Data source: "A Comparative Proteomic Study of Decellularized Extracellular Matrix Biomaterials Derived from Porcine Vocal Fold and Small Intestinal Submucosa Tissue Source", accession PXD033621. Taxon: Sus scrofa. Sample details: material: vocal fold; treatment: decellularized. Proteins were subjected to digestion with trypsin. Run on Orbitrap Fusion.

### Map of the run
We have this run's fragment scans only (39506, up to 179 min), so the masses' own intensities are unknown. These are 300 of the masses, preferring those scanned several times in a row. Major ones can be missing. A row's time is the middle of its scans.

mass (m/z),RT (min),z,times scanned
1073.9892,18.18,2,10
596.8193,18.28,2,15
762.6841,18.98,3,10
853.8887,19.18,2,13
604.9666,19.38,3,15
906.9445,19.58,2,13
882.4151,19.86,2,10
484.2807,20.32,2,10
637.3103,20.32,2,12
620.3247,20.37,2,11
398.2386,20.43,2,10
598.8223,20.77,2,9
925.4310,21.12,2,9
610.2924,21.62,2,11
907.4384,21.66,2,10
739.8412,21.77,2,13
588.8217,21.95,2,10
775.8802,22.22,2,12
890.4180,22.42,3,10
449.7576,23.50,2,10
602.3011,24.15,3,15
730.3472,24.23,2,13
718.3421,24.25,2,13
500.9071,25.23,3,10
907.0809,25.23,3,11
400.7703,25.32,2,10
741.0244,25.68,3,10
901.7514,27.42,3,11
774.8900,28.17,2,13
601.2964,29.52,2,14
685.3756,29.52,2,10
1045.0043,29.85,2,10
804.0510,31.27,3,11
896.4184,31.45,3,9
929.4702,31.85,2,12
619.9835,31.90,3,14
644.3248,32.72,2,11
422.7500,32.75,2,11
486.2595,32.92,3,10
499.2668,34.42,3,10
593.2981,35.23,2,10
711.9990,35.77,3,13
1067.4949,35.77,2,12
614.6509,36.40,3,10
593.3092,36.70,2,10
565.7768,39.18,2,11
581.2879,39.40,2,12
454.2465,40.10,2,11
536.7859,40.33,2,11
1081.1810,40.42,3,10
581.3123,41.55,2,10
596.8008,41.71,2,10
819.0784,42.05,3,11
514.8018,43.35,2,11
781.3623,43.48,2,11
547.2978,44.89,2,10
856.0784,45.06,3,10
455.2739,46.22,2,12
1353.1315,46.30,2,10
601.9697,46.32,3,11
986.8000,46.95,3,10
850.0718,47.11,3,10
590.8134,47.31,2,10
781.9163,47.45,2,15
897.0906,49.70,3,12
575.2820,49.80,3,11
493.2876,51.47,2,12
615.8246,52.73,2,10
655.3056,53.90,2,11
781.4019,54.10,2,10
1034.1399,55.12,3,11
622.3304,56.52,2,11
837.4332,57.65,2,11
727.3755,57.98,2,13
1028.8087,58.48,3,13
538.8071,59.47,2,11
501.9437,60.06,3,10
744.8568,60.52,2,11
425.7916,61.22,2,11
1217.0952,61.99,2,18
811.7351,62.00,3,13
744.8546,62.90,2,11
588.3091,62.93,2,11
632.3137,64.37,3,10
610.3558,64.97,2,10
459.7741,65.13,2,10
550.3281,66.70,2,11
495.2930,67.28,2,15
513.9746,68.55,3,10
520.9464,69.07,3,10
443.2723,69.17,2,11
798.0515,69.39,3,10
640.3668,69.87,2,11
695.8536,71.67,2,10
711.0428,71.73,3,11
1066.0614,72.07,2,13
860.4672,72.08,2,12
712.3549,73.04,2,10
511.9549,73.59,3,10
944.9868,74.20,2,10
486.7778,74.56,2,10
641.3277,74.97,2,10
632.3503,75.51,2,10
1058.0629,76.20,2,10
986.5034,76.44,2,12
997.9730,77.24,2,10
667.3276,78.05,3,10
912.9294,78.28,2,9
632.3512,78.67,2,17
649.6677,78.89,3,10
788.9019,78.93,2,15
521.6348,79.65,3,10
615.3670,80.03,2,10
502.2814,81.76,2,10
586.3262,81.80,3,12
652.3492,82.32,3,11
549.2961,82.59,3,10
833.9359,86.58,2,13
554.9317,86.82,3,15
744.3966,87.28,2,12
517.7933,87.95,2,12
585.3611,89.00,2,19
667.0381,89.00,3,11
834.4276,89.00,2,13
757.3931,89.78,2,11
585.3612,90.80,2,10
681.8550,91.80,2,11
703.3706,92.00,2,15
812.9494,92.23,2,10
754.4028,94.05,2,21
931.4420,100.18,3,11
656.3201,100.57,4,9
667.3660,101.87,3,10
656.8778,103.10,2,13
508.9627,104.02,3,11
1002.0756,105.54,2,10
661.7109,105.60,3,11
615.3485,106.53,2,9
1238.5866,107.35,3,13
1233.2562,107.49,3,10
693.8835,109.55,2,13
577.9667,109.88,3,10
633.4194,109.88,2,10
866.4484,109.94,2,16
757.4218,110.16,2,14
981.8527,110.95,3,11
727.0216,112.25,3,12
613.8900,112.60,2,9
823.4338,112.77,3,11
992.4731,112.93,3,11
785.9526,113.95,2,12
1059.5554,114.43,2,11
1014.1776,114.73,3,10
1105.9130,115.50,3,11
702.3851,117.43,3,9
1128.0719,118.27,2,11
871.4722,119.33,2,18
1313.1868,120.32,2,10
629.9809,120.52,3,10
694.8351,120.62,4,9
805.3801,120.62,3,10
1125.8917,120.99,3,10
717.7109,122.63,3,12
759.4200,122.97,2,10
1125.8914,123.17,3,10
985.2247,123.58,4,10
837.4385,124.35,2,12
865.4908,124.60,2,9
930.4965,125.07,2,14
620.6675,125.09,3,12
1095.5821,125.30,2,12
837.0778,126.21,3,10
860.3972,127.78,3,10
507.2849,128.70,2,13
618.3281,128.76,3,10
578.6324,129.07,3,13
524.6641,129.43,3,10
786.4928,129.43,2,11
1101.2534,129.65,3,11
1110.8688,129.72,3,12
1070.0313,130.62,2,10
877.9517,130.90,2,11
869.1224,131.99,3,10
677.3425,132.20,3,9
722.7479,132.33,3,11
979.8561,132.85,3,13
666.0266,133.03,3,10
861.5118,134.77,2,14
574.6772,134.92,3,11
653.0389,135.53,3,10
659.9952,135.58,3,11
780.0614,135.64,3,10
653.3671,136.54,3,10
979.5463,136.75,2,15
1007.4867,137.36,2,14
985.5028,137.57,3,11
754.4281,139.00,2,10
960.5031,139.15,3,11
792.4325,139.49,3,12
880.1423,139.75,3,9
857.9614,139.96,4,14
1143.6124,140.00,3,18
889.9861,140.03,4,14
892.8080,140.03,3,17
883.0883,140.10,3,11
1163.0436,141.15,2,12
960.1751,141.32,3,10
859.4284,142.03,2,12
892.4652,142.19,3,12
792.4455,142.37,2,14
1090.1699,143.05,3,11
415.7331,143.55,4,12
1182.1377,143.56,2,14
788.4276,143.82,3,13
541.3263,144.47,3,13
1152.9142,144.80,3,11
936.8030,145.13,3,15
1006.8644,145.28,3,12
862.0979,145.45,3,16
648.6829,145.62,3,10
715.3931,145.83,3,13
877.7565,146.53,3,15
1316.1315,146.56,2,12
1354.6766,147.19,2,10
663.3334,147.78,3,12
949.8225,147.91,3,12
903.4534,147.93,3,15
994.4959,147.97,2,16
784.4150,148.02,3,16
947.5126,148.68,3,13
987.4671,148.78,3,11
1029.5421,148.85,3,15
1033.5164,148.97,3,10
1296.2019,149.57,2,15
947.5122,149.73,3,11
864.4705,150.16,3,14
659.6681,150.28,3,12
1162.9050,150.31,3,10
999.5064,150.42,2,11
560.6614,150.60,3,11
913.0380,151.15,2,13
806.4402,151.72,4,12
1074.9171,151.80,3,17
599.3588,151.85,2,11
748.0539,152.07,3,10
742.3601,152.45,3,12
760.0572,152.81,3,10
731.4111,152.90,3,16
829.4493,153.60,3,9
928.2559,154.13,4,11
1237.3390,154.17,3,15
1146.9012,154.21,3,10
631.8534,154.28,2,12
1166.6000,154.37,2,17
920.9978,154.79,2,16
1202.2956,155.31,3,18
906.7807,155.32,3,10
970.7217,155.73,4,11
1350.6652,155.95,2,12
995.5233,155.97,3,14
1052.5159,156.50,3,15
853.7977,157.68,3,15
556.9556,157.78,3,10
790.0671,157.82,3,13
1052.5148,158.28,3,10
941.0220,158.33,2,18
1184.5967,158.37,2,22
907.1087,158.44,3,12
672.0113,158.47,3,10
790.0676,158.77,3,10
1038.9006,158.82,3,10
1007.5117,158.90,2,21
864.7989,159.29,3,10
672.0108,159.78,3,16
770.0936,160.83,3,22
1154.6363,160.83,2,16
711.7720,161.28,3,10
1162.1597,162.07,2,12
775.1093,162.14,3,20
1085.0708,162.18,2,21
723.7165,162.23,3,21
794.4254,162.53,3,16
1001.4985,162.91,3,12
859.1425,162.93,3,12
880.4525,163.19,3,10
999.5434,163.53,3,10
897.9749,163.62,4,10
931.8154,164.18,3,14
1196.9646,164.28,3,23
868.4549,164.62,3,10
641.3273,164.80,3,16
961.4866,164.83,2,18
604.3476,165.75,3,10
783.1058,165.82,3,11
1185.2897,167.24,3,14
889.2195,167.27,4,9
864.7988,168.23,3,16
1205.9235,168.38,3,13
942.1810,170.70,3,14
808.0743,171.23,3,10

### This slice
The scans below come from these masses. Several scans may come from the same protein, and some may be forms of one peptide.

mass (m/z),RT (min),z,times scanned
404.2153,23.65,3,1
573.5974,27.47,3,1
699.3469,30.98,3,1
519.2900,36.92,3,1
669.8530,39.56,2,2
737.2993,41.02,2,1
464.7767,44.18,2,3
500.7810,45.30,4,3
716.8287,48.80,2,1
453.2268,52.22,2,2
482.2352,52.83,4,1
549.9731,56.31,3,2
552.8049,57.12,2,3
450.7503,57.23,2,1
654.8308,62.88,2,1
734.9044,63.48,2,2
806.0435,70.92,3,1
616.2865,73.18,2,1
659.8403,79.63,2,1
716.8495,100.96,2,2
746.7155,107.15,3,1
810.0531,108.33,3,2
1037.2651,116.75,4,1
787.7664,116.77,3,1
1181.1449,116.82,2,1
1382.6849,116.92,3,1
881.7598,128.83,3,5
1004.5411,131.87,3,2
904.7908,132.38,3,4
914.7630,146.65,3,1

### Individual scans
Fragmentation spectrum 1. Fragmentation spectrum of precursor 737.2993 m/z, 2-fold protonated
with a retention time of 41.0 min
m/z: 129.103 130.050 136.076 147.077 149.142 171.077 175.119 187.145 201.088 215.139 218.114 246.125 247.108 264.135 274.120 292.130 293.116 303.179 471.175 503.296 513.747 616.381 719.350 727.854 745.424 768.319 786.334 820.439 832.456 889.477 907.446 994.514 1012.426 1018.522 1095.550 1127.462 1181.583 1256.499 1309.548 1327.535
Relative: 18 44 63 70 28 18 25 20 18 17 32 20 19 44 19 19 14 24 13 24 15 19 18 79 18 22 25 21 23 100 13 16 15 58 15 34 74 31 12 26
Peak labels:
147.077	y1 +Q
218.114	y2 +A
215.139	b2 +LT
786.334	b6
1012.426	b8 +PE
1127.462	b9 +D
1256.499	b10 +E
1327.535	b11 +A
130.050	y1-NH3
201.088	y2-NH3
768.319	b6-H2O
1309.548	b11-H2O
187.145	a2
471.175	internal PEDE
Best candidate: LTWHSC[Carboxymethyl]PEDEAQ
Reliability: very strong, 99%
Source protein: Chromobox 3 (A0A8D1TF76)
Probably co-isolated: QYYEGSEITVAGR (2+), giving y1 175.119, b2 292.130, y3 303.179, y5 503.296, y6 616.381, y7 745.424, y8 832.456, y9 889.477, y10 1018.522, y11 1181.583

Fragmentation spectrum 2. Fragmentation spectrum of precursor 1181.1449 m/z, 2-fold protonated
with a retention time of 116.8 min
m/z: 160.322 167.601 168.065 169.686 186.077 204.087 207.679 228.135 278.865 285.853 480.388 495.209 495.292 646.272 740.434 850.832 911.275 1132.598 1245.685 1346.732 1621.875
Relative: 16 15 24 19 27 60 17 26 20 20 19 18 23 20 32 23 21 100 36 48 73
Peak labels:
1132.598	y9
1245.685	y10 +L
1346.732	y11 +T
1621.875	y13 +FQ
228.135	b2 +VQ
740.434	b7
495.292	b5-H2O
Best candidate: VQATLQVFQTLPEENYLVLR
Reliability: strong, 90%
Source protein: Rho GTPase activating protein 1 (ARHGAP1, A0A287AZG0)

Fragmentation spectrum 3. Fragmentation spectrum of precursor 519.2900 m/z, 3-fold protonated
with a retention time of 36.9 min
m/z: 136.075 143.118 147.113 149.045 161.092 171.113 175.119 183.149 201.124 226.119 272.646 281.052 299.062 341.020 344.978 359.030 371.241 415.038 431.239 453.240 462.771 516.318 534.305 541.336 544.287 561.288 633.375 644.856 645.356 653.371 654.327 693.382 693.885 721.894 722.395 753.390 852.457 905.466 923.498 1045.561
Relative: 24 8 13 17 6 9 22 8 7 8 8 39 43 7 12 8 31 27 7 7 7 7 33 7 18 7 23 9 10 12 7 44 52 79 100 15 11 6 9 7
Peak labels:
175.119	y1 +R
371.241	y3 +PV
534.305	y4 +Y
633.375	y5 +V
1045.561	y9
644.856	y11^2 +SR
693.382	y12^2 +P
721.894	y13^2 +G
171.113	b2 +LG
923.498	b9
143.118	a2
654.327	internal PSRPQ[Deamidated]S
136.075	Imm-Y
645.356	y11^2 isotope
693.885	y12^2 isotope
722.395	y13^2 isotope
Best candidate: LGPSRPQ[Deamidated]SVVYPVR
Reliability: strong, 95%
Source protein: Basement membrane-specific heparan sulfate proteoglycan core protein (A0A481BCW8)

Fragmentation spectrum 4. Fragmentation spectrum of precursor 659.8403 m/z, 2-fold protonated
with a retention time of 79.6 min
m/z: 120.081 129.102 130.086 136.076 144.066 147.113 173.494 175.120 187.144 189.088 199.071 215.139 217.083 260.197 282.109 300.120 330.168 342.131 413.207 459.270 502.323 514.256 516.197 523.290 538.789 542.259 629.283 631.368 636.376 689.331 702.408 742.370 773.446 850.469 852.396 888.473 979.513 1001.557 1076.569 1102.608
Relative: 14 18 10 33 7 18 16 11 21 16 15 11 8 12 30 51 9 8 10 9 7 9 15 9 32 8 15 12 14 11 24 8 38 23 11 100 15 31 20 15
Peak labels:
147.113	y1 +K
260.197	y2 +I
502.323	y4 +EI
631.368	y5 +E
702.408	y6 +A
773.446	y7 +A
888.473	y8 +D
1001.557	y9 +L
1102.608	y10 +T
217.083	b2 +DT
129.102	y1-H2O
130.086	y1-NH3
199.071	b2-H2O
300.120	b3-H2O
413.207	b4-H2O
189.088	a2
187.144	internal TL-CO
215.139	internal TL
330.168	internal TLD
Best candidate: DTTLDAAEEIIK
Reliability: very strong, 99%
Source protein: Kynurenine--oxoglutarate transaminase 3 (KYAT3, A0A8D1N135)
Probably co-isolated: GADPEDVITGAFK (2+), giving y5 523.290, y6 636.376, y8 850.469, y9 979.513, y10 1076.569

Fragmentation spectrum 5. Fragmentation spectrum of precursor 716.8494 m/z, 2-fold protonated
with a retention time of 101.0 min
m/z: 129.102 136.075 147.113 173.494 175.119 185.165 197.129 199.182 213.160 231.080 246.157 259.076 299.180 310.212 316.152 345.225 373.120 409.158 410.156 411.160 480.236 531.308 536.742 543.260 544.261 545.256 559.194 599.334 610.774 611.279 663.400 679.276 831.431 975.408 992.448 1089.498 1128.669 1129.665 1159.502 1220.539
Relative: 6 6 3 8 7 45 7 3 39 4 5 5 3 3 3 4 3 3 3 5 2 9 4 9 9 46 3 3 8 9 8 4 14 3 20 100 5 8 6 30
Peak labels:
175.119	y1 +R
246.157	y2 +A
345.225	y3 +V
531.308	y4 +W
831.431	y6 +NW
992.448	y7 +C[Carboxymethyl]
1089.498	y8 +P
545.256	y8^2
1220.539	y9 +M
610.774	y9^2
213.160	b2 +VI
975.408	y7-NH3
536.742	y8-NH3^2
185.165	a2
231.080	internal PC[Carboxymethyl]-CO
259.076	internal PC[Carboxymethyl]
373.120	internal PC[Carboxymethyl]N
611.279	y9^2 isotope
Best candidate: VIMPC[Carboxymethyl]NWWVAR
Reliability: very strong, 99%
Source protein: Tenomodulin (TNMD, F1S1M5)

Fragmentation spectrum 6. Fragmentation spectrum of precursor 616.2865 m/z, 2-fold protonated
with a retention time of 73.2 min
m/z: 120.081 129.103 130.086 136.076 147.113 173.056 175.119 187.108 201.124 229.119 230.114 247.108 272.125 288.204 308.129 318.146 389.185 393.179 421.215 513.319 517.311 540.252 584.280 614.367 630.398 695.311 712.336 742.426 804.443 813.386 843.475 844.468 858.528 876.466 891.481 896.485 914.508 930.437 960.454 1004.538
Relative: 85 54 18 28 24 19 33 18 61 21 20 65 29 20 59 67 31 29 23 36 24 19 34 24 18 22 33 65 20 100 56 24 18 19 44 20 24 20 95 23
Peak labels:
147.113	y1 +K
308.129	y2 +C[Carboxymethyl]
421.215	y3 +I
584.280	y4 +Y
712.336	y5 +Q
813.386	y6 +T
960.454	y7 +F
173.056	b2 +GD
272.125	b3 +V
129.103	y1-H2O
130.086	y1-NH3
695.311	y5-NH3
393.179	internal TQY
120.081	Imm-F
136.076	Imm-Y
Best candidate: GDVFTQYIC[Carboxymethyl]K
Reliability: very strong, 99%
Source protein: a variant or close relative of Lactadherin (MFGE8, P79385)

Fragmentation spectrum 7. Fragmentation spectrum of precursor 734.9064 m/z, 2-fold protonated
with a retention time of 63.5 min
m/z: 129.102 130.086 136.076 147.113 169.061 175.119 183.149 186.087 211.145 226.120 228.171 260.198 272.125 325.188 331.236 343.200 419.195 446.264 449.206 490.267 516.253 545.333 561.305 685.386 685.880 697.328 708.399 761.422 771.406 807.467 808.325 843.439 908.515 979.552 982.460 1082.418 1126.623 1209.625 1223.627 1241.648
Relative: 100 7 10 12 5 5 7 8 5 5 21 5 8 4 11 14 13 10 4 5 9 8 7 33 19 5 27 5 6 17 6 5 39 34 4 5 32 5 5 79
Peak labels:
147.113	y1 +K
260.198	y2 +I
331.236	y3 +A
446.264	y4 +D
545.333	y5 +V
708.399	y6 +Y
807.467	y7 +V
908.515	y8 +T
979.552	y9 +A
1126.623	y10 +F
1241.648	y11 +D
228.171	b2 +VK
343.200	b3 +D
490.267	b4 +F
561.305	b5 +A
761.422	b7 +TV
1209.625	b11
129.102	y1-H2O
130.086	y1-NH3
1223.627	y11-H2O
211.145	b2-NH3
325.188	b3-H2O
449.206	internal YVDA
136.076	Imm-Y
Best candidate: VKDFATVYVDAIK
Reliability: very strong, 99%
Source protein: Apolipoprotein A-I (APOA1, P18648)

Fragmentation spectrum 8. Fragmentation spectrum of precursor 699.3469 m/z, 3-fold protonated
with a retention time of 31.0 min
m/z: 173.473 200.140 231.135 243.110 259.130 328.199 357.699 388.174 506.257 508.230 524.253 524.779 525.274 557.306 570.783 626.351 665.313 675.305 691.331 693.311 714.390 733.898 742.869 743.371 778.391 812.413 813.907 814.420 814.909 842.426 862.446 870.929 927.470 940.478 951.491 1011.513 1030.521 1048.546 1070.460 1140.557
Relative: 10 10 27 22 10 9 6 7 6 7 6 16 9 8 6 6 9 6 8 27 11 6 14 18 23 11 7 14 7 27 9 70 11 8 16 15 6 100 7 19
Peak labels:
951.491	y9
1048.546	y10 +P
524.779	y10^2
742.869	y15^2
778.391	y16^2 +A
813.907	y17^2 +A
842.426	y18^2 +G
870.929	y19^2 +G
927.470	y20^2 +L
243.110	b3 +GAN
524.253	b7-NH3
743.371	y15^2 isotope
Best candidate: GANLGGAAGQGGHPPGYTSLASR
Reliability: strong, 90%
Source protein: EMILIN-1 (EMILIN1, A0A8D1KQA7)

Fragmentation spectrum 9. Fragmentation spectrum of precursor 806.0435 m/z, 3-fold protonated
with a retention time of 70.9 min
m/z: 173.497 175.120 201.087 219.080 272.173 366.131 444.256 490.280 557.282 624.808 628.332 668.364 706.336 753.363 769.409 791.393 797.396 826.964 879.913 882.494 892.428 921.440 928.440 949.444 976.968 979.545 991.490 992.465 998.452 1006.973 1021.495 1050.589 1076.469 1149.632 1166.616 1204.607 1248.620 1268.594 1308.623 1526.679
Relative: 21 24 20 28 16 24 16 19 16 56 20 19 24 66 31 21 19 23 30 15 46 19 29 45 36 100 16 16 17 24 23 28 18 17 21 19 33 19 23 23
Peak labels:
175.120	y1 +R
557.282	y5
791.393	y7 +YA
892.428	y8 +T
991.490	y9 +V
1308.623	y12 +DTT
1526.679	y14 +SM
219.080	b2 +M[Oxidation]A
Best candidate: M[Oxidation]ASVGLSDISMDTTVTYATSHGR
Reliability: strong, 90%
Source protein: Basement membrane-specific heparan sulfate proteoglycan core protein (A0A481BCW8)

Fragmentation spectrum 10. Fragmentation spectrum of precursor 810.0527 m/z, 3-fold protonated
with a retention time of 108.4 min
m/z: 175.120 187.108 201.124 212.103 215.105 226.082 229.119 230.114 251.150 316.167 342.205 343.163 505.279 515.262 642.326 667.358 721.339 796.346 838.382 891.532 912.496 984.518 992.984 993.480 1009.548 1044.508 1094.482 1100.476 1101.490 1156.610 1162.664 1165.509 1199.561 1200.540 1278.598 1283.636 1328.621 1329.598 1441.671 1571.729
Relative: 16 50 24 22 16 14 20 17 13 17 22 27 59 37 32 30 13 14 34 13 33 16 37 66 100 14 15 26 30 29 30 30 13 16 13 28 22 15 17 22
Peak labels:
175.120	y1 +R
515.262	y5
838.382	y8 +GHE
1100.476	y10 +FD
1199.561	y11 +V
1441.671	y13 +LE
721.339	y13^2
992.984	y18^2
215.105	b2 +DV
343.163	b3 +Q
187.108	a2
316.167	internal PFA
342.205	internal VEL
993.480	y18^2 isotope
Best candidate: DVQTPFAVELEVFDGHEPEGGR
Reliability: strong, 90%
Source protein: ACOT2 thioesterase (A0A8D0WMV5)

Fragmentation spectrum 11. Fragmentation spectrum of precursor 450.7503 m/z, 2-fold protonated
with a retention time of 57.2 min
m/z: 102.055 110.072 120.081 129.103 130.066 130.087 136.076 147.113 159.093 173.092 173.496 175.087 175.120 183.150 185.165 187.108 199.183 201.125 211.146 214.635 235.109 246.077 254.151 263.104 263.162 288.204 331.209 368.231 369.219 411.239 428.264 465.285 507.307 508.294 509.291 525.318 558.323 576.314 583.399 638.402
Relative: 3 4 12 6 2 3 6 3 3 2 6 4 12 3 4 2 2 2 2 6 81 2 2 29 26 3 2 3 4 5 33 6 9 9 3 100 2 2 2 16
Peak labels:
175.120	y1 +R
331.209	y3 +GV
428.264	y4 +P
214.635	y4^2
525.318	y5 +P
263.162	y5^2
638.402	y6 +L
263.104	b2 +DF
411.239	y4-NH3
508.294	y5-NH3
235.109	a2
183.150	internal LP-CO
211.146	internal LP
254.151	internal PGV
120.081	Imm-F
Best candidate: DFLPPGVR
Reliability: very strong, 99%
Source protein: ACOT2 thioesterase (A0A8D0WMV5)

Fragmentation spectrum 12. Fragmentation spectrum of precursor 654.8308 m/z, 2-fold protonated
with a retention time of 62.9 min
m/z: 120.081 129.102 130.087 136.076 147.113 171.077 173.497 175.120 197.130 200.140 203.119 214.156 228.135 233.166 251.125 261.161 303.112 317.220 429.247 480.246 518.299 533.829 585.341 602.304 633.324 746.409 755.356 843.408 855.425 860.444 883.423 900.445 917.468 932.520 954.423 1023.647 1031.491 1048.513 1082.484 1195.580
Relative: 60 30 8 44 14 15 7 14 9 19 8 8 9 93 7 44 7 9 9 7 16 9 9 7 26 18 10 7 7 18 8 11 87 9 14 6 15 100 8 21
Peak labels:
147.113	y1 +K
317.220	y3 +GL
518.299	y5 +NS
633.324	y6 +D
746.409	y7 +L
860.444	y8 +N
917.468	y9 +G
1048.513	y10 +M
1195.580	y11 +F
261.161	b2 +IF
129.102	y1-H2O
130.087	y1-NH3
900.445	y9-NH3
1031.491	y10-NH3
233.166	a2
200.140	internal NL-CO
228.135	internal NL
303.112	internal MGN
120.081	Imm-F
Best candidate: IFMGNLDNSGLK
Reliability: strong, 90%
Source protein: Lactadherin (MFGE8, P79385)

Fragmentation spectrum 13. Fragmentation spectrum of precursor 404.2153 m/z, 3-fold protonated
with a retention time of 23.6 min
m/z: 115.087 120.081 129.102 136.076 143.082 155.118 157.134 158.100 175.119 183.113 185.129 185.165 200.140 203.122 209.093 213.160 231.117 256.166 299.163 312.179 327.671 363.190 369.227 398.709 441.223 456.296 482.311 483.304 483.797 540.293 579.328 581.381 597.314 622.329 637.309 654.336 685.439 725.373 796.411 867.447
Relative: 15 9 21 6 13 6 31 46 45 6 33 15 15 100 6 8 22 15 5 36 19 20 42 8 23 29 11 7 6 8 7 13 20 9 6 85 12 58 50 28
Peak labels:
175.119	y1 +R
312.179	y2 +H
441.223	y3 +E
540.293	y4 +V
597.314	y5 +G
299.163	y5^2
654.336	y6 +G
327.671	y6^2
725.373	y7 +A
363.190	y7^2
796.411	y8 +A
398.709	y8^2
867.447	y9 +A
231.117	b2 +MV
637.309	y6-NH3
203.122	a2
115.087	internal AA-CO
143.082	internal AA
157.134	internal LA-CO
185.129	internal LA
185.165	internal VL-CO
213.160	internal VL
256.166	internal LAA
Best candidate: MVLAAAGGVEHR
Reliability: very strong, 99%
Source protein: Cytochrome b-c1 complex subunit 1, mitochondrial (UQCRC1, A0A4X1T0P2)

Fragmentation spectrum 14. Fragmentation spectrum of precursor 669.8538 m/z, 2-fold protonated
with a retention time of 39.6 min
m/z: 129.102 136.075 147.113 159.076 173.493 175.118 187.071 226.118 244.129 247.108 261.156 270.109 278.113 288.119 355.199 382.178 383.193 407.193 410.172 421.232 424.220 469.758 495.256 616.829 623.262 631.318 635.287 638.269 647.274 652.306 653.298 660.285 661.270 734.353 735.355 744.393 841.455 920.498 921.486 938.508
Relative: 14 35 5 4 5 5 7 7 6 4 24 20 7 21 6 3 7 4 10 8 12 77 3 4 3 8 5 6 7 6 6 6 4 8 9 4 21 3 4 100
Peak labels:
175.118	y1 +R
631.318	y6
841.455	y8 +PL
421.232	y8^2
938.508	y9 +P
469.758	y9^2
187.071	b2 +GE
288.119	b3 +T
920.498	y9-H2O
921.486	y9-NH3
270.109	b3-H2O
383.193	b4-H2O
159.076	a2
Best candidate: GETLPPLGTNPSR
Reliability: very strong, 99%
Source protein: ACOT2 thioesterase (A0A8D0WMV5)

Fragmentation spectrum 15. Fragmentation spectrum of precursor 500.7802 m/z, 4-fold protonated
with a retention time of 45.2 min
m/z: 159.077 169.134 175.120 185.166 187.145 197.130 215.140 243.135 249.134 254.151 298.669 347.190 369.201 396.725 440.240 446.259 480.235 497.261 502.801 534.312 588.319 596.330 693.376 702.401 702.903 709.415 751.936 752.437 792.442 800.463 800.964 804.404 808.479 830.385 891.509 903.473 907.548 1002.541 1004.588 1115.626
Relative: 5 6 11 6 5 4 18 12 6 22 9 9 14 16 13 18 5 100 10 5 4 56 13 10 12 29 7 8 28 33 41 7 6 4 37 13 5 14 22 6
Peak labels:
175.120	y1 +R
369.201	y3 +GH
440.240	y4 +A
497.261	y5 +G
249.134	y5^2
596.330	y6 +V
298.669	y6^2
709.415	y7 +L
808.479	y8 +V
907.548	y9 +V
702.401	y13^2
751.936	y14^2 +V
800.463	y15^2 +P
159.077	b2 +GT
702.903	b13^2
752.437	b14^2 +V
480.235	y5-NH3
254.151	b3-H2O
169.134	internal PV-CO
187.145	internal TL-CO
197.130	internal PV
215.140	internal TL
243.135	internal LE
693.376	internal PVQRPD
800.964	y15^2 isotope
Best candidate: GTLEPVQRPDVVLVGAGHR
Reliability: very strong, 99%
Source protein: Basement membrane-specific heparan sulfate proteoglycan core protein (A0A481BCW8)

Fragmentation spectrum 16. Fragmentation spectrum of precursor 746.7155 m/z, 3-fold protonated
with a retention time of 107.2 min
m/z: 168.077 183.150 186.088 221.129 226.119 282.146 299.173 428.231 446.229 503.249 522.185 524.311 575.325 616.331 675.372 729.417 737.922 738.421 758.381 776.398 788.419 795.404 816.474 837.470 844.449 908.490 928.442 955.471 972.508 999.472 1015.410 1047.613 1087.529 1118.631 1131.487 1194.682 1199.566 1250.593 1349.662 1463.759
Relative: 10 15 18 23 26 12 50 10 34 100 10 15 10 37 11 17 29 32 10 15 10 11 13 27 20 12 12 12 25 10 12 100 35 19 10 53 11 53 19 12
Peak labels:
446.229	y4
503.249	y5 +G
616.331	y6 +L
729.417	y7 +L
844.449	y8 +D
972.508	y9 +Q
1087.529	y10 +D
1250.593	y11 +Y
1349.662	y12 +V
776.398	b9
955.471	y9-NH3
226.119	b3-H2O
758.381	b9-H2O
186.088	internal AGG
299.173	internal GGAI
522.185	internal YDQD
Best candidate: GSVAGGAIYLVYDQDLLGPSDK
Reliability: strong, 90%
Source protein: a variant or close relative of MICOS complex subunit MIC13 (MICOS13, A1XQR7)

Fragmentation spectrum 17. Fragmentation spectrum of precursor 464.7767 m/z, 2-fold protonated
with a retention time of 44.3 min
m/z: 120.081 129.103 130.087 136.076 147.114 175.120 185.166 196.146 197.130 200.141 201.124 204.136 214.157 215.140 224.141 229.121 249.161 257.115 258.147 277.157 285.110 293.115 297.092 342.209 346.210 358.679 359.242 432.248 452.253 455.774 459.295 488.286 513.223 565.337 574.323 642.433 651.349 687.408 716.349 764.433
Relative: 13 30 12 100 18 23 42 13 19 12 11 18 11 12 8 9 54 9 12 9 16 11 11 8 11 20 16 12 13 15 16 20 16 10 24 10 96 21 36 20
Peak labels:
147.114	y1 +K
346.210	y3 +AQ
459.295	y4 +L
574.323	y5 +D
687.408	y6 +L
129.103	y1-H2O
130.087	y1-NH3
258.147	y2-NH3
224.141	b2-H2O
452.253	b4-H2O
565.337	b5-H2O
764.433	b7-H2O
214.157	a2
455.774	prec-H2O^2
Best candidate: QLLDLAQK
Reliability: very strong, 99%
Source protein: Cytochrome b-c1 complex subunit 1, mitochondrial (UQCRC1, A0A4X1T0P2)

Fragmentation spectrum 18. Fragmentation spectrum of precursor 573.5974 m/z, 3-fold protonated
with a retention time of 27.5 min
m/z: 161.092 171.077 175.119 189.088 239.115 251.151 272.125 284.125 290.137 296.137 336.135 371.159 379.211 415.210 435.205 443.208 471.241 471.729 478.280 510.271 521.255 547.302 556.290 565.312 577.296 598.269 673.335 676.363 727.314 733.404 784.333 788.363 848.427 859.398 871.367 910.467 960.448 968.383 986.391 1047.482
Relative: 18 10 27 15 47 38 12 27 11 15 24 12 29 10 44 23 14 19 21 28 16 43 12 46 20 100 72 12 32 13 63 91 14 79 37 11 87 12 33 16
Peak labels:
175.119	y1 +R
336.135	y2 +C[Carboxymethyl]
435.205	y3 +V
598.269	y4 +Y
727.314	y5 +E
784.333	y6 +G
871.367	y7 +S
986.391	y8 +D
251.151	b2 +LH
379.211	b3 +Q
478.280	b4 +V
565.312	b5 +S
733.404	b7 +PA
848.427	b8 +D
968.383	y8-H2O
547.302	b5-H2O
284.125	internal PAD
371.159	internal SPAD
Best candidate: LHQVSPADSGEYVC[Carboxymethyl]R
Reliability: very strong, 99%
Source protein: Basement membrane-specific heparan sulfate proteoglycan core protein (A0A481BCW8)

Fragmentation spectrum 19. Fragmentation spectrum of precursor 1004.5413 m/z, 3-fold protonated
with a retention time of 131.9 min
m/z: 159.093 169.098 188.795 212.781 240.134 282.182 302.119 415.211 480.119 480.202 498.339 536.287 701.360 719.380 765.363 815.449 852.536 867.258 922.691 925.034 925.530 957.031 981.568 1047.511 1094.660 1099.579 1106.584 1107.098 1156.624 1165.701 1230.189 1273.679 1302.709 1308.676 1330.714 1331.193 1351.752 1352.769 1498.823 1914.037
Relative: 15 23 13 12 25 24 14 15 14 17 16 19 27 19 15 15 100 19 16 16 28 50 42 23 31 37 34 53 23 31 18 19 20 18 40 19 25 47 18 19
Peak labels:
498.339	y4
852.536	y7 +PEK
981.568	y8 +E
1094.660	y9 +L
1165.701	y10 +A
1351.752	y11 +W
1498.823	y12 +F
957.031	y16^2
1106.584	y19^2 +GLE
169.098	b2 +AP
240.134	b3 +A
701.360	b8
1099.579	b12
536.287	b7-H2O
282.182	internal PAL
302.119	internal PM[Oxidation]G
159.093	Imm-W
Best candidate: APALGGSFVGLEPM[Oxidation]GLFWALEPEKPLLR
Reliability: strong, 90%
Source protein: ACOT2 thioesterase (A0A8D0WMV5)

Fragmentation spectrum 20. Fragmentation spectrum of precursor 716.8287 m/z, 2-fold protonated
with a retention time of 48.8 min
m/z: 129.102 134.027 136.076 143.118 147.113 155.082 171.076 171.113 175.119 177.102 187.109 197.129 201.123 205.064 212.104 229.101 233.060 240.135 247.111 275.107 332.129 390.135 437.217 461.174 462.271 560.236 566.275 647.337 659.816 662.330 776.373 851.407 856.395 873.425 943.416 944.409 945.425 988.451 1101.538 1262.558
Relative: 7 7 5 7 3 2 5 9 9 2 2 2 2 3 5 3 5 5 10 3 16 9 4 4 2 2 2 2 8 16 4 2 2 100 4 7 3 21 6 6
Peak labels:
175.119	y1 +R
662.330	y5
776.373	y6 +N
873.425	y7 +P
437.217	y7^2
988.451	y8 +D
1101.538	y9 +I
1262.558	y10 +C[Carboxymethyl]
171.113	b2 +VA
332.129	b3 +C[Carboxymethyl]
560.236	b5 +ID
856.395	y7-NH3
143.118	a2
205.064	internal AC[Carboxymethyl]-CO
212.104	internal PN
233.060	internal AC[Carboxymethyl]
247.111	internal C[Carboxymethyl]I-CO
275.107	internal C[Carboxymethyl]I
390.135	internal C[Carboxymethyl]ID
461.174	internal AC[Carboxymethyl]ID
Best candidate: VAC[Carboxymethyl]IDPNPNFER
Reliability: very strong, 99%
Source protein: Methyltransferase type 11 domain-containing protein (A0A8D1R9W9)

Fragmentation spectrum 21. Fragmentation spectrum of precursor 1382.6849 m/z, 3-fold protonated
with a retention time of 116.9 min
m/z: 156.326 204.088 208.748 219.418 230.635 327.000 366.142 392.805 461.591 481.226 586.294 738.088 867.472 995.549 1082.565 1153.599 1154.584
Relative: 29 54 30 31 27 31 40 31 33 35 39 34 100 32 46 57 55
Peak labels:
586.294	y5
867.472	y8 +PAL
1082.565	y10 +SQ
1153.599	y11 +A
Best candidate: YSLSYTAGAQGSPLSDPDVQITGNNIMLVASQPALQGPER
Reliability: weak, 60%
Next best: something else (weak, 40%)
Source protein: Basement membrane-specific heparan sulfate proteoglycan core protein (A0A481BCW8), if the peptide is right

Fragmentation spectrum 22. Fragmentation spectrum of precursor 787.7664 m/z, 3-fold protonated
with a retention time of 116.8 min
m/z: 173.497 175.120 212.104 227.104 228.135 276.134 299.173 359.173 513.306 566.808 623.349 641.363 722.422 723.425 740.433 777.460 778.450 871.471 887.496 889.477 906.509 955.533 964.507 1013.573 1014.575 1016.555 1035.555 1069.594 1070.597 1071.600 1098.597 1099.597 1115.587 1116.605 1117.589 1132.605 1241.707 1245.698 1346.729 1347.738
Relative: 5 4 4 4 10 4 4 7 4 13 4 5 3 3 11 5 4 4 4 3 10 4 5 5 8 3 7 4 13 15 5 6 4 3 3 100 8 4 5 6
The same neutral mass as scan 2, at another charge and at about the same time. Recurring here: that scan's b2, b7, y9, y10 and y11.
Peak labels:
175.120	y1 +R
777.460	y6
906.509	y7 +E
1035.555	y8 +E
1132.605	y9 +P
566.808	y9^2
1245.698	y10 +L
623.349	y10^2
1346.729	y11 +T
228.135	b2 +VQ
299.173	b3 +A
513.306	b5 +TL
641.363	b6 +Q
740.433	b7 +V
887.496	b8 +F
1116.605	b10 +QT
889.477	y7-NH3
1115.587	y9-NH3
722.422	b7-H2O
1098.597	b10-H2O
227.104	internal PE
276.134	internal FQ
1099.597	b10-H2O isotope
1347.738	y11 isotope
Best candidate: VQATLQVFQTLPEENYLVLR
Reliability: very strong, 99%
Source protein: Rho GTPase activating protein 1 (ARHGAP1, A0A287AZG0)

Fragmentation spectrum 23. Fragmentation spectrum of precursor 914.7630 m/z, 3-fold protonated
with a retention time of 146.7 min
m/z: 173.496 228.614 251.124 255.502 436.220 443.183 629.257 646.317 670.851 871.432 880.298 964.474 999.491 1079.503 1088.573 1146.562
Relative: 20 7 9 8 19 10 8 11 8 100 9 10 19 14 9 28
Peak labels:
646.317	y6
871.432	y8 +PQ
436.220	y8^2
999.491	y9 +Q
1146.562	y10 +F
964.474	b9
1079.503	b10 +D
251.124	a2
Best candidate: MFTSGIDLVDMASDIFQPQGEDVAR
Reliability: strong, 90%
Source protein: Delta(3,5)-Delta(2,4)-dienoyl-CoA isomerase, mitochondrial (A0A8D1XL17)

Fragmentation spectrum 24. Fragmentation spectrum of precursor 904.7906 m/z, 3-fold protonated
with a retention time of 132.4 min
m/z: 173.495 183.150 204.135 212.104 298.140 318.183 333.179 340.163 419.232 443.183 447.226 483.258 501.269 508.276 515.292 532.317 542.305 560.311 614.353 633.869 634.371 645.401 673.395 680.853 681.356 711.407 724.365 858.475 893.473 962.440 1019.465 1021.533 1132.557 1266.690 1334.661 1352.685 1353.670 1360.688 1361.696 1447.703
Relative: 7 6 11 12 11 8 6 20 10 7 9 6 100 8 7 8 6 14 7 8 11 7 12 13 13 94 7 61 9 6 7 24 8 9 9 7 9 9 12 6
Peak labels: none made
Best candidate: none found

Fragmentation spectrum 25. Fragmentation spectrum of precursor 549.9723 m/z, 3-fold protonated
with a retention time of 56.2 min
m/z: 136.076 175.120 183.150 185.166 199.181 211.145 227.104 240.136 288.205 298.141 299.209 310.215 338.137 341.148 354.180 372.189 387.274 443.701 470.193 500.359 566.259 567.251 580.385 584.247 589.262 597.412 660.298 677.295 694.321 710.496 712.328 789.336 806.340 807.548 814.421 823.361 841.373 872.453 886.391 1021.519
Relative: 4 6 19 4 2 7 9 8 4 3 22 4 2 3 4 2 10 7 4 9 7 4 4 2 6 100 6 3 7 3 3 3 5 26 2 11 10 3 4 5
Peak labels:
175.120	y1 +R
288.205	y2 +L
387.274	y3 +V
500.359	y4 +L
597.412	y5 +P
299.209	y5^2
710.496	y6 +I
807.548	y7 +P
372.189	b3 +EKN
712.328	b6 +PDQ
841.373	b7 +E
580.385	y5-NH3
240.136	b2-H2O
354.180	b3-H2O
566.259	b5-H2O
694.321	b6-H2O
823.361	b7-H2O
183.150	internal PI-CO
211.145	internal PI
227.104	internal EP
310.215	internal PLV
341.148	internal PDQ
470.193	internal PDQE
Best candidate: EKNPDQEPIPLVLR
Reliability: very strong, 99%
Source protein: Rho GTPase activating protein 1 (ARHGAP1, A0A287AZG0)

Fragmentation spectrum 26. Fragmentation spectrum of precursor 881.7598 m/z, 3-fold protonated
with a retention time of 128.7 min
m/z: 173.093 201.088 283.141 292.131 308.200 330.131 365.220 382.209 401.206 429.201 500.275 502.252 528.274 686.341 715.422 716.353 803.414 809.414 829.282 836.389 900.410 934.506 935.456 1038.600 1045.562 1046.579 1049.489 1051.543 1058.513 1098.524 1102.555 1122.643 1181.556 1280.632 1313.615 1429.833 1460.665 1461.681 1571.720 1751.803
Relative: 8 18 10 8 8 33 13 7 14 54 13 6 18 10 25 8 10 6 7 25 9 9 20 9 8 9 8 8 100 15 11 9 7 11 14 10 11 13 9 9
Peak labels:
836.389	y7
935.456	y8 +V
1098.524	y9 +Y
1313.615	y11 +SQ
1751.803	y14 +YQF
1058.513	y18^2
201.088	b2 +AE
330.131	b3 +E
429.201	b4 +V
528.274	b5 +V
1571.720	y13-NH3
173.093	a2
401.206	a4
500.275	a5
292.131	internal YQ
365.220	internal VPPA
Best candidate: AEEVVPPAVYQFSQYVC[Carboxymethyl]EQTGLK
Reliability: strong, 90%
Source protein: MICOS complex subunit MIC13 (MICOS13, A1XQR7)

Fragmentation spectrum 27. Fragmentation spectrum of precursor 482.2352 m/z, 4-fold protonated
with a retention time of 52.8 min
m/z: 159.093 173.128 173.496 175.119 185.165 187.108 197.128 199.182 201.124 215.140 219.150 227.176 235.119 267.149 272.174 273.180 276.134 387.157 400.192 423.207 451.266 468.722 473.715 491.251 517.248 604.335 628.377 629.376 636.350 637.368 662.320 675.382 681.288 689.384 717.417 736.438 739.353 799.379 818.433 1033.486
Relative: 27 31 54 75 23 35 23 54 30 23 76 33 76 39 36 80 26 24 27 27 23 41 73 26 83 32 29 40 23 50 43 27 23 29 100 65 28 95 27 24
Peak labels:
662.320	y5
799.379	y6 +H
400.192	y6^2
468.722	y7^2 +H
1033.486	y8 +P
517.248	y8^2
423.207	b3 +FFQ
681.288	b5 +EE
267.149	a2
159.093	Imm-W
Best candidate: FFQEEVIPHHAEWEK
Reliability: strong, 90%
Source protein: Long-chain specific acyl-CoA dehydrogenase, mitochondrial (ACADL, P79274)

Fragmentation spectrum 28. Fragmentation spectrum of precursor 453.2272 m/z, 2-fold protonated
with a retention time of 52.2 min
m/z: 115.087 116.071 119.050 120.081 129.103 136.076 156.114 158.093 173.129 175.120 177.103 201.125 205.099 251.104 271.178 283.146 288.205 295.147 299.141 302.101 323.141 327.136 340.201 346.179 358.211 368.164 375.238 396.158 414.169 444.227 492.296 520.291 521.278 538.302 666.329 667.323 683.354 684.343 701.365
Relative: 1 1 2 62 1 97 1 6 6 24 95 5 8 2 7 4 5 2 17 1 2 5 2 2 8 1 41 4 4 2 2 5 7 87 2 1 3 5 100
Peak labels:
175.120	y1 +R
288.205	y2 +L
375.238	y3 +S
538.302	y4 +Y
701.365	y5 +Y
205.099	b2 +GF
368.164	b3 +Y
158.093	y1-NH3
271.178	y2-NH3
358.211	y3-NH3
520.291	y4-H2O
521.278	y4-NH3
683.354	y5-H2O
684.343	y5-NH3
177.103	a2
444.227	prec-H2O^2
173.129	internal SL-CO
201.125	internal SL
251.104	internal YS
299.141	internal YY-CO
327.136	internal YY
396.158	internal YYS-H2O
414.169	internal YYS
120.081	Imm-F
136.076	Imm-Y
Best candidate: GFYYSLR
Reliability: very strong, 99%
Source protein: Microfibril-associated glycoprotein 4 (A0A8D1B3P6)

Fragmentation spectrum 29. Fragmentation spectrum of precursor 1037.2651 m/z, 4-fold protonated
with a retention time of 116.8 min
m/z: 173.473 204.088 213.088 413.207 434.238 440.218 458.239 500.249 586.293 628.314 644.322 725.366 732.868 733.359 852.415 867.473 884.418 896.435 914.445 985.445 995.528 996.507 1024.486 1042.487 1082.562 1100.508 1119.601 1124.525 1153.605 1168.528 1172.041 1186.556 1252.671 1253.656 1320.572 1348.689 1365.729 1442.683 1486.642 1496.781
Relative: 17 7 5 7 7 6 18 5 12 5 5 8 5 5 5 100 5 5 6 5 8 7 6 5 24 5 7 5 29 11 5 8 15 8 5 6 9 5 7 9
Peak labels:
458.239	y4
586.293	y5 +Q
867.473	y8 +PAL
434.238	y8^2
995.528	y9 +Q
1082.562	y10 +S
1153.605	y11 +A
1252.671	y12 +V
1365.729	y13 +L
1496.781	y14 +M
996.507	y39^4
1042.487	b10
1186.556	b12 +GS
440.218	y4-H2O
1024.486	b10-H2O
1168.528	b12-H2O
213.088	internal DP
413.207	internal PLSD
Best candidate: YSLSYTAGAQGSPLSDPDVQITGNNIMLVASQPALQGPER
Reliability: strong, 90%
Source protein: Basement membrane-specific heparan sulfate proteoglycan core protein (A0A481BCW8)

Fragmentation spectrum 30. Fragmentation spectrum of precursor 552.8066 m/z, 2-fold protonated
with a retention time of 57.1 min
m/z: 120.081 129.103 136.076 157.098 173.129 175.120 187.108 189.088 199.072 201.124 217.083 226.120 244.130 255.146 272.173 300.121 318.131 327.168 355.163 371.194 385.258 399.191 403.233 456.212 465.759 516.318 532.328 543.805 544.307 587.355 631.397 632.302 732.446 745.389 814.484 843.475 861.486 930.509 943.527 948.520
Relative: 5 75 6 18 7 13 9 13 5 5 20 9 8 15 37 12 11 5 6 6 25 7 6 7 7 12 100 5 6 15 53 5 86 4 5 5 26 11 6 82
Peak labels:
175.120	y1 +R
272.173	y2 +P
385.258	y3 +L
532.328	y4 +F
631.397	y5 +V
732.446	y6 +T
861.486	y7 +E
948.520	y8 +S
157.098	b2 +GV
244.130	b3 +S
930.509	b9
255.146	y2-NH3
843.475	y7-H2O
465.759	y8-H2O^2
226.120	b3-H2O
355.163	b4-H2O
456.212	b5-H2O
129.103	a2
543.805	prec-H2O^2
173.129	internal TV-CO
187.108	internal VS
189.088	internal SE-CO
199.072	internal SE-H2O
201.124	internal TV
217.083	internal SE
300.121	internal SET-H2O
318.131	internal SET
120.081	Imm-F
544.307	prec-H2O^2 isotope
Best candidate: GVSETVFLPR
Reliability: very strong, 99%
Source protein: MHC class II DR-alpha (SLA-DRA, A0A8D0W4U7)

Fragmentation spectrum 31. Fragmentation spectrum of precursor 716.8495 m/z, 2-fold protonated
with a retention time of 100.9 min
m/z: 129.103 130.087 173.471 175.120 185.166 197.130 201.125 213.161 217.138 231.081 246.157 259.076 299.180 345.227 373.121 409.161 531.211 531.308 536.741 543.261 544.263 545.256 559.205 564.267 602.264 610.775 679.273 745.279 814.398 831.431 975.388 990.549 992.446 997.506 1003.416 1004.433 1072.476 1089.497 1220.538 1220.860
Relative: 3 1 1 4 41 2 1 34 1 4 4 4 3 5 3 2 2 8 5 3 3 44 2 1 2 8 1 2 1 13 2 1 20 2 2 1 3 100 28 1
The same precursor as scan 5 and at about the same time. Shared peaks include scan 5's y3, y4, y6, y7, y8, y8^2, y9 and y9^2.
Peak labels:
175.120	y1 +R
246.157	y2 +A
345.227	y3 +V
531.308	y4 +W
831.431	y6 +NW
992.446	y7 +C[Carboxymethyl]
1089.497	y8 +P
545.256	y8^2
1220.538	y9 +M
610.775	y9^2
213.161	b2 +VI
602.264	b5 +MPC[Carboxymethyl]
814.398	y6-NH3
1072.476	y8-NH3
536.741	y8-NH3^2
185.166	a2
231.081	internal PC[Carboxymethyl]-CO
259.076	internal PC[Carboxymethyl]
373.121	internal PC[Carboxymethyl]N
745.279	internal PC[Carboxymethyl]NWW
Best candidate: VIMPC[Carboxymethyl]NWWVAR
Reliability: very strong, 99%
Source protein: Tenomodulin (TNMD, F1S1M5)

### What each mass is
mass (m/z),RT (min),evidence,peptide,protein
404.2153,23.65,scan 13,MVLAAAGGVEHR,UQCRC1
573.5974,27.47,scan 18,LHQVSPADSGEYVC[Carboxymethyl]R,Basement membrane-specific heparan sulfate proteoglycan core protein (A0A481BCW8)
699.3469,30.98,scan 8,GANLGGAAGQGGHPPGYTSLASR,EMILIN1
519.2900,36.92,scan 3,LGPSRPQ[Deamidated]SVVYPVR,Basement membrane-specific heparan sulfate proteoglycan core protein (A0A481BCW8)
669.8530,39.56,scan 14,GETLPPLGTNPSR,ACOT2 thioesterase (A0A8D0WMV5)
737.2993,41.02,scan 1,LTWHSC[Carboxymethyl]PEDEAQ,Chromobox 3 (A0A8D1TF76)
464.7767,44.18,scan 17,QLLDLAQK,UQCRC1
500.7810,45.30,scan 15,GTLEPVQRPDVVLVGAGHR,Basement membrane-specific heparan sulfate proteoglycan core protein (A0A481BCW8)
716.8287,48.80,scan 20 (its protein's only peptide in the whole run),VAC[Carboxymethyl]IDPNPNFER,Methyltransferase type 11 domain-containing protein (A0A8D1R9W9) (rests on one peptide)
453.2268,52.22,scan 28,GFYYSLR,Microfibril-associated glycoprotein 4 (A0A8D1B3P6)
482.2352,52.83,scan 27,FFQEEVIPHHAEWEK,ACADL
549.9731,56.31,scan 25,EKNPDQEPIPLVLR,ARHGAP1
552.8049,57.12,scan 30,GVSETVFLPR,SLA-DRA
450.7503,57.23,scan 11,DFLPPGVR,ACOT2 thioesterase (A0A8D0WMV5)
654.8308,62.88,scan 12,IFMGNLDNSGLK,MFGE8
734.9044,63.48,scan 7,VKDFATVYVDAIK,APOA1
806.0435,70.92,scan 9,M[Oxidation]ASVGLSDISMDTTVTYATSHGR,Basement membrane-specific heparan sulfate proteoglycan core protein (A0A481BCW8)
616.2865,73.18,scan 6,GDVFTQYIC[Carboxymethyl]K,a variant or close relative of MFGE8
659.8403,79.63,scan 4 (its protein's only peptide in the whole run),DTTLDAAEEIIK,KYAT3 (rests on one peptide)
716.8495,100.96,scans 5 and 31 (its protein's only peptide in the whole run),VIMPC[Carboxymethyl]NWWVAR,TNMD (rests on one peptide)
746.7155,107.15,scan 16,GSVAGGAIYLVYDQDLLGPSDK,a variant or close relative of MICOS13
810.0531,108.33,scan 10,DVQTPFAVELEVFDGHEPEGGR,ACOT2 thioesterase (A0A8D0WMV5)
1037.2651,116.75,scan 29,YSLSYTAGAQGSPLSDPDVQITGNNIMLVASQPALQGPER,Basement membrane-specific heparan sulfate proteoglycan core protein (A0A481BCW8)
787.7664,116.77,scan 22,VQATLQVFQTLPEENYLVLR,ARHGAP1
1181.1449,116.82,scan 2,VQATLQVFQTLPEENYLVLR,ARHGAP1
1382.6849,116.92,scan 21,YSLSYTAGAQGSPLSDPDVQITGNNIMLVASQPALQGPER (uncertain),"Basement membrane-specific heparan sulfate proteoglycan core protein (A0A481BCW8), if the peptide is right"
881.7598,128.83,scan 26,AEEVVPPAVYQFSQYVC[Carboxymethyl]EQTGLK,MICOS13
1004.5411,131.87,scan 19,APALGGSFVGLEPM[Oxidation]GLFWALEPEKPLLR,ACOT2 thioesterase (A0A8D0WMV5)
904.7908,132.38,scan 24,unlabelled,-
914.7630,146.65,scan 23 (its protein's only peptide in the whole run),MFTSGIDLVDMASDIFQPQGEDVAR,"Delta(3,5)-Delta(2,4)-dienoyl-CoA isomerase, mitochondrial (A0A8D1XL17) (rests on one peptide)"

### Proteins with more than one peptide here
- Scans 2, 22 and 25: 2 peptides of Rho GTPase activating protein 1 (ARHGAP1, A0A287AZG0). These scans cover residues 262-275 and 361-380 of its 450 residues.
- Scans 3, 9, 15, 18 and 29: 5 peptides of Basement membrane-specific heparan sulfate proteoglycan core protein (A0A481BCW8). These scans cover residues 628-646, 705-727, 1421-1460, 2214-2228 and 2537-2550 of its 4403 residues. Scan 21 may belong here too.
- Scans 6 and 12: 2 peptides of Lactadherin (MFGE8, P79385) or of its close relatives.
- Scans 10, 11, 14 and 19: 4 peptides of ACOT2 thioesterase (A0A8D0WMV5). These scans cover residues 130-157, 162-183, 193-200 and 334-346 of its 486 residues.
- Scans 13 and 17: 2 peptides of Cytochrome b-c1 complex subunit 1, mitochondrial (UQCRC1, A0A4X1T0P2). These scans cover residues 237-256 of its 534 residues.
- Scans 16 and 26: 2 peptides of MICOS complex subunit MIC13 (MICOS13, A1XQR7) or of its close relatives.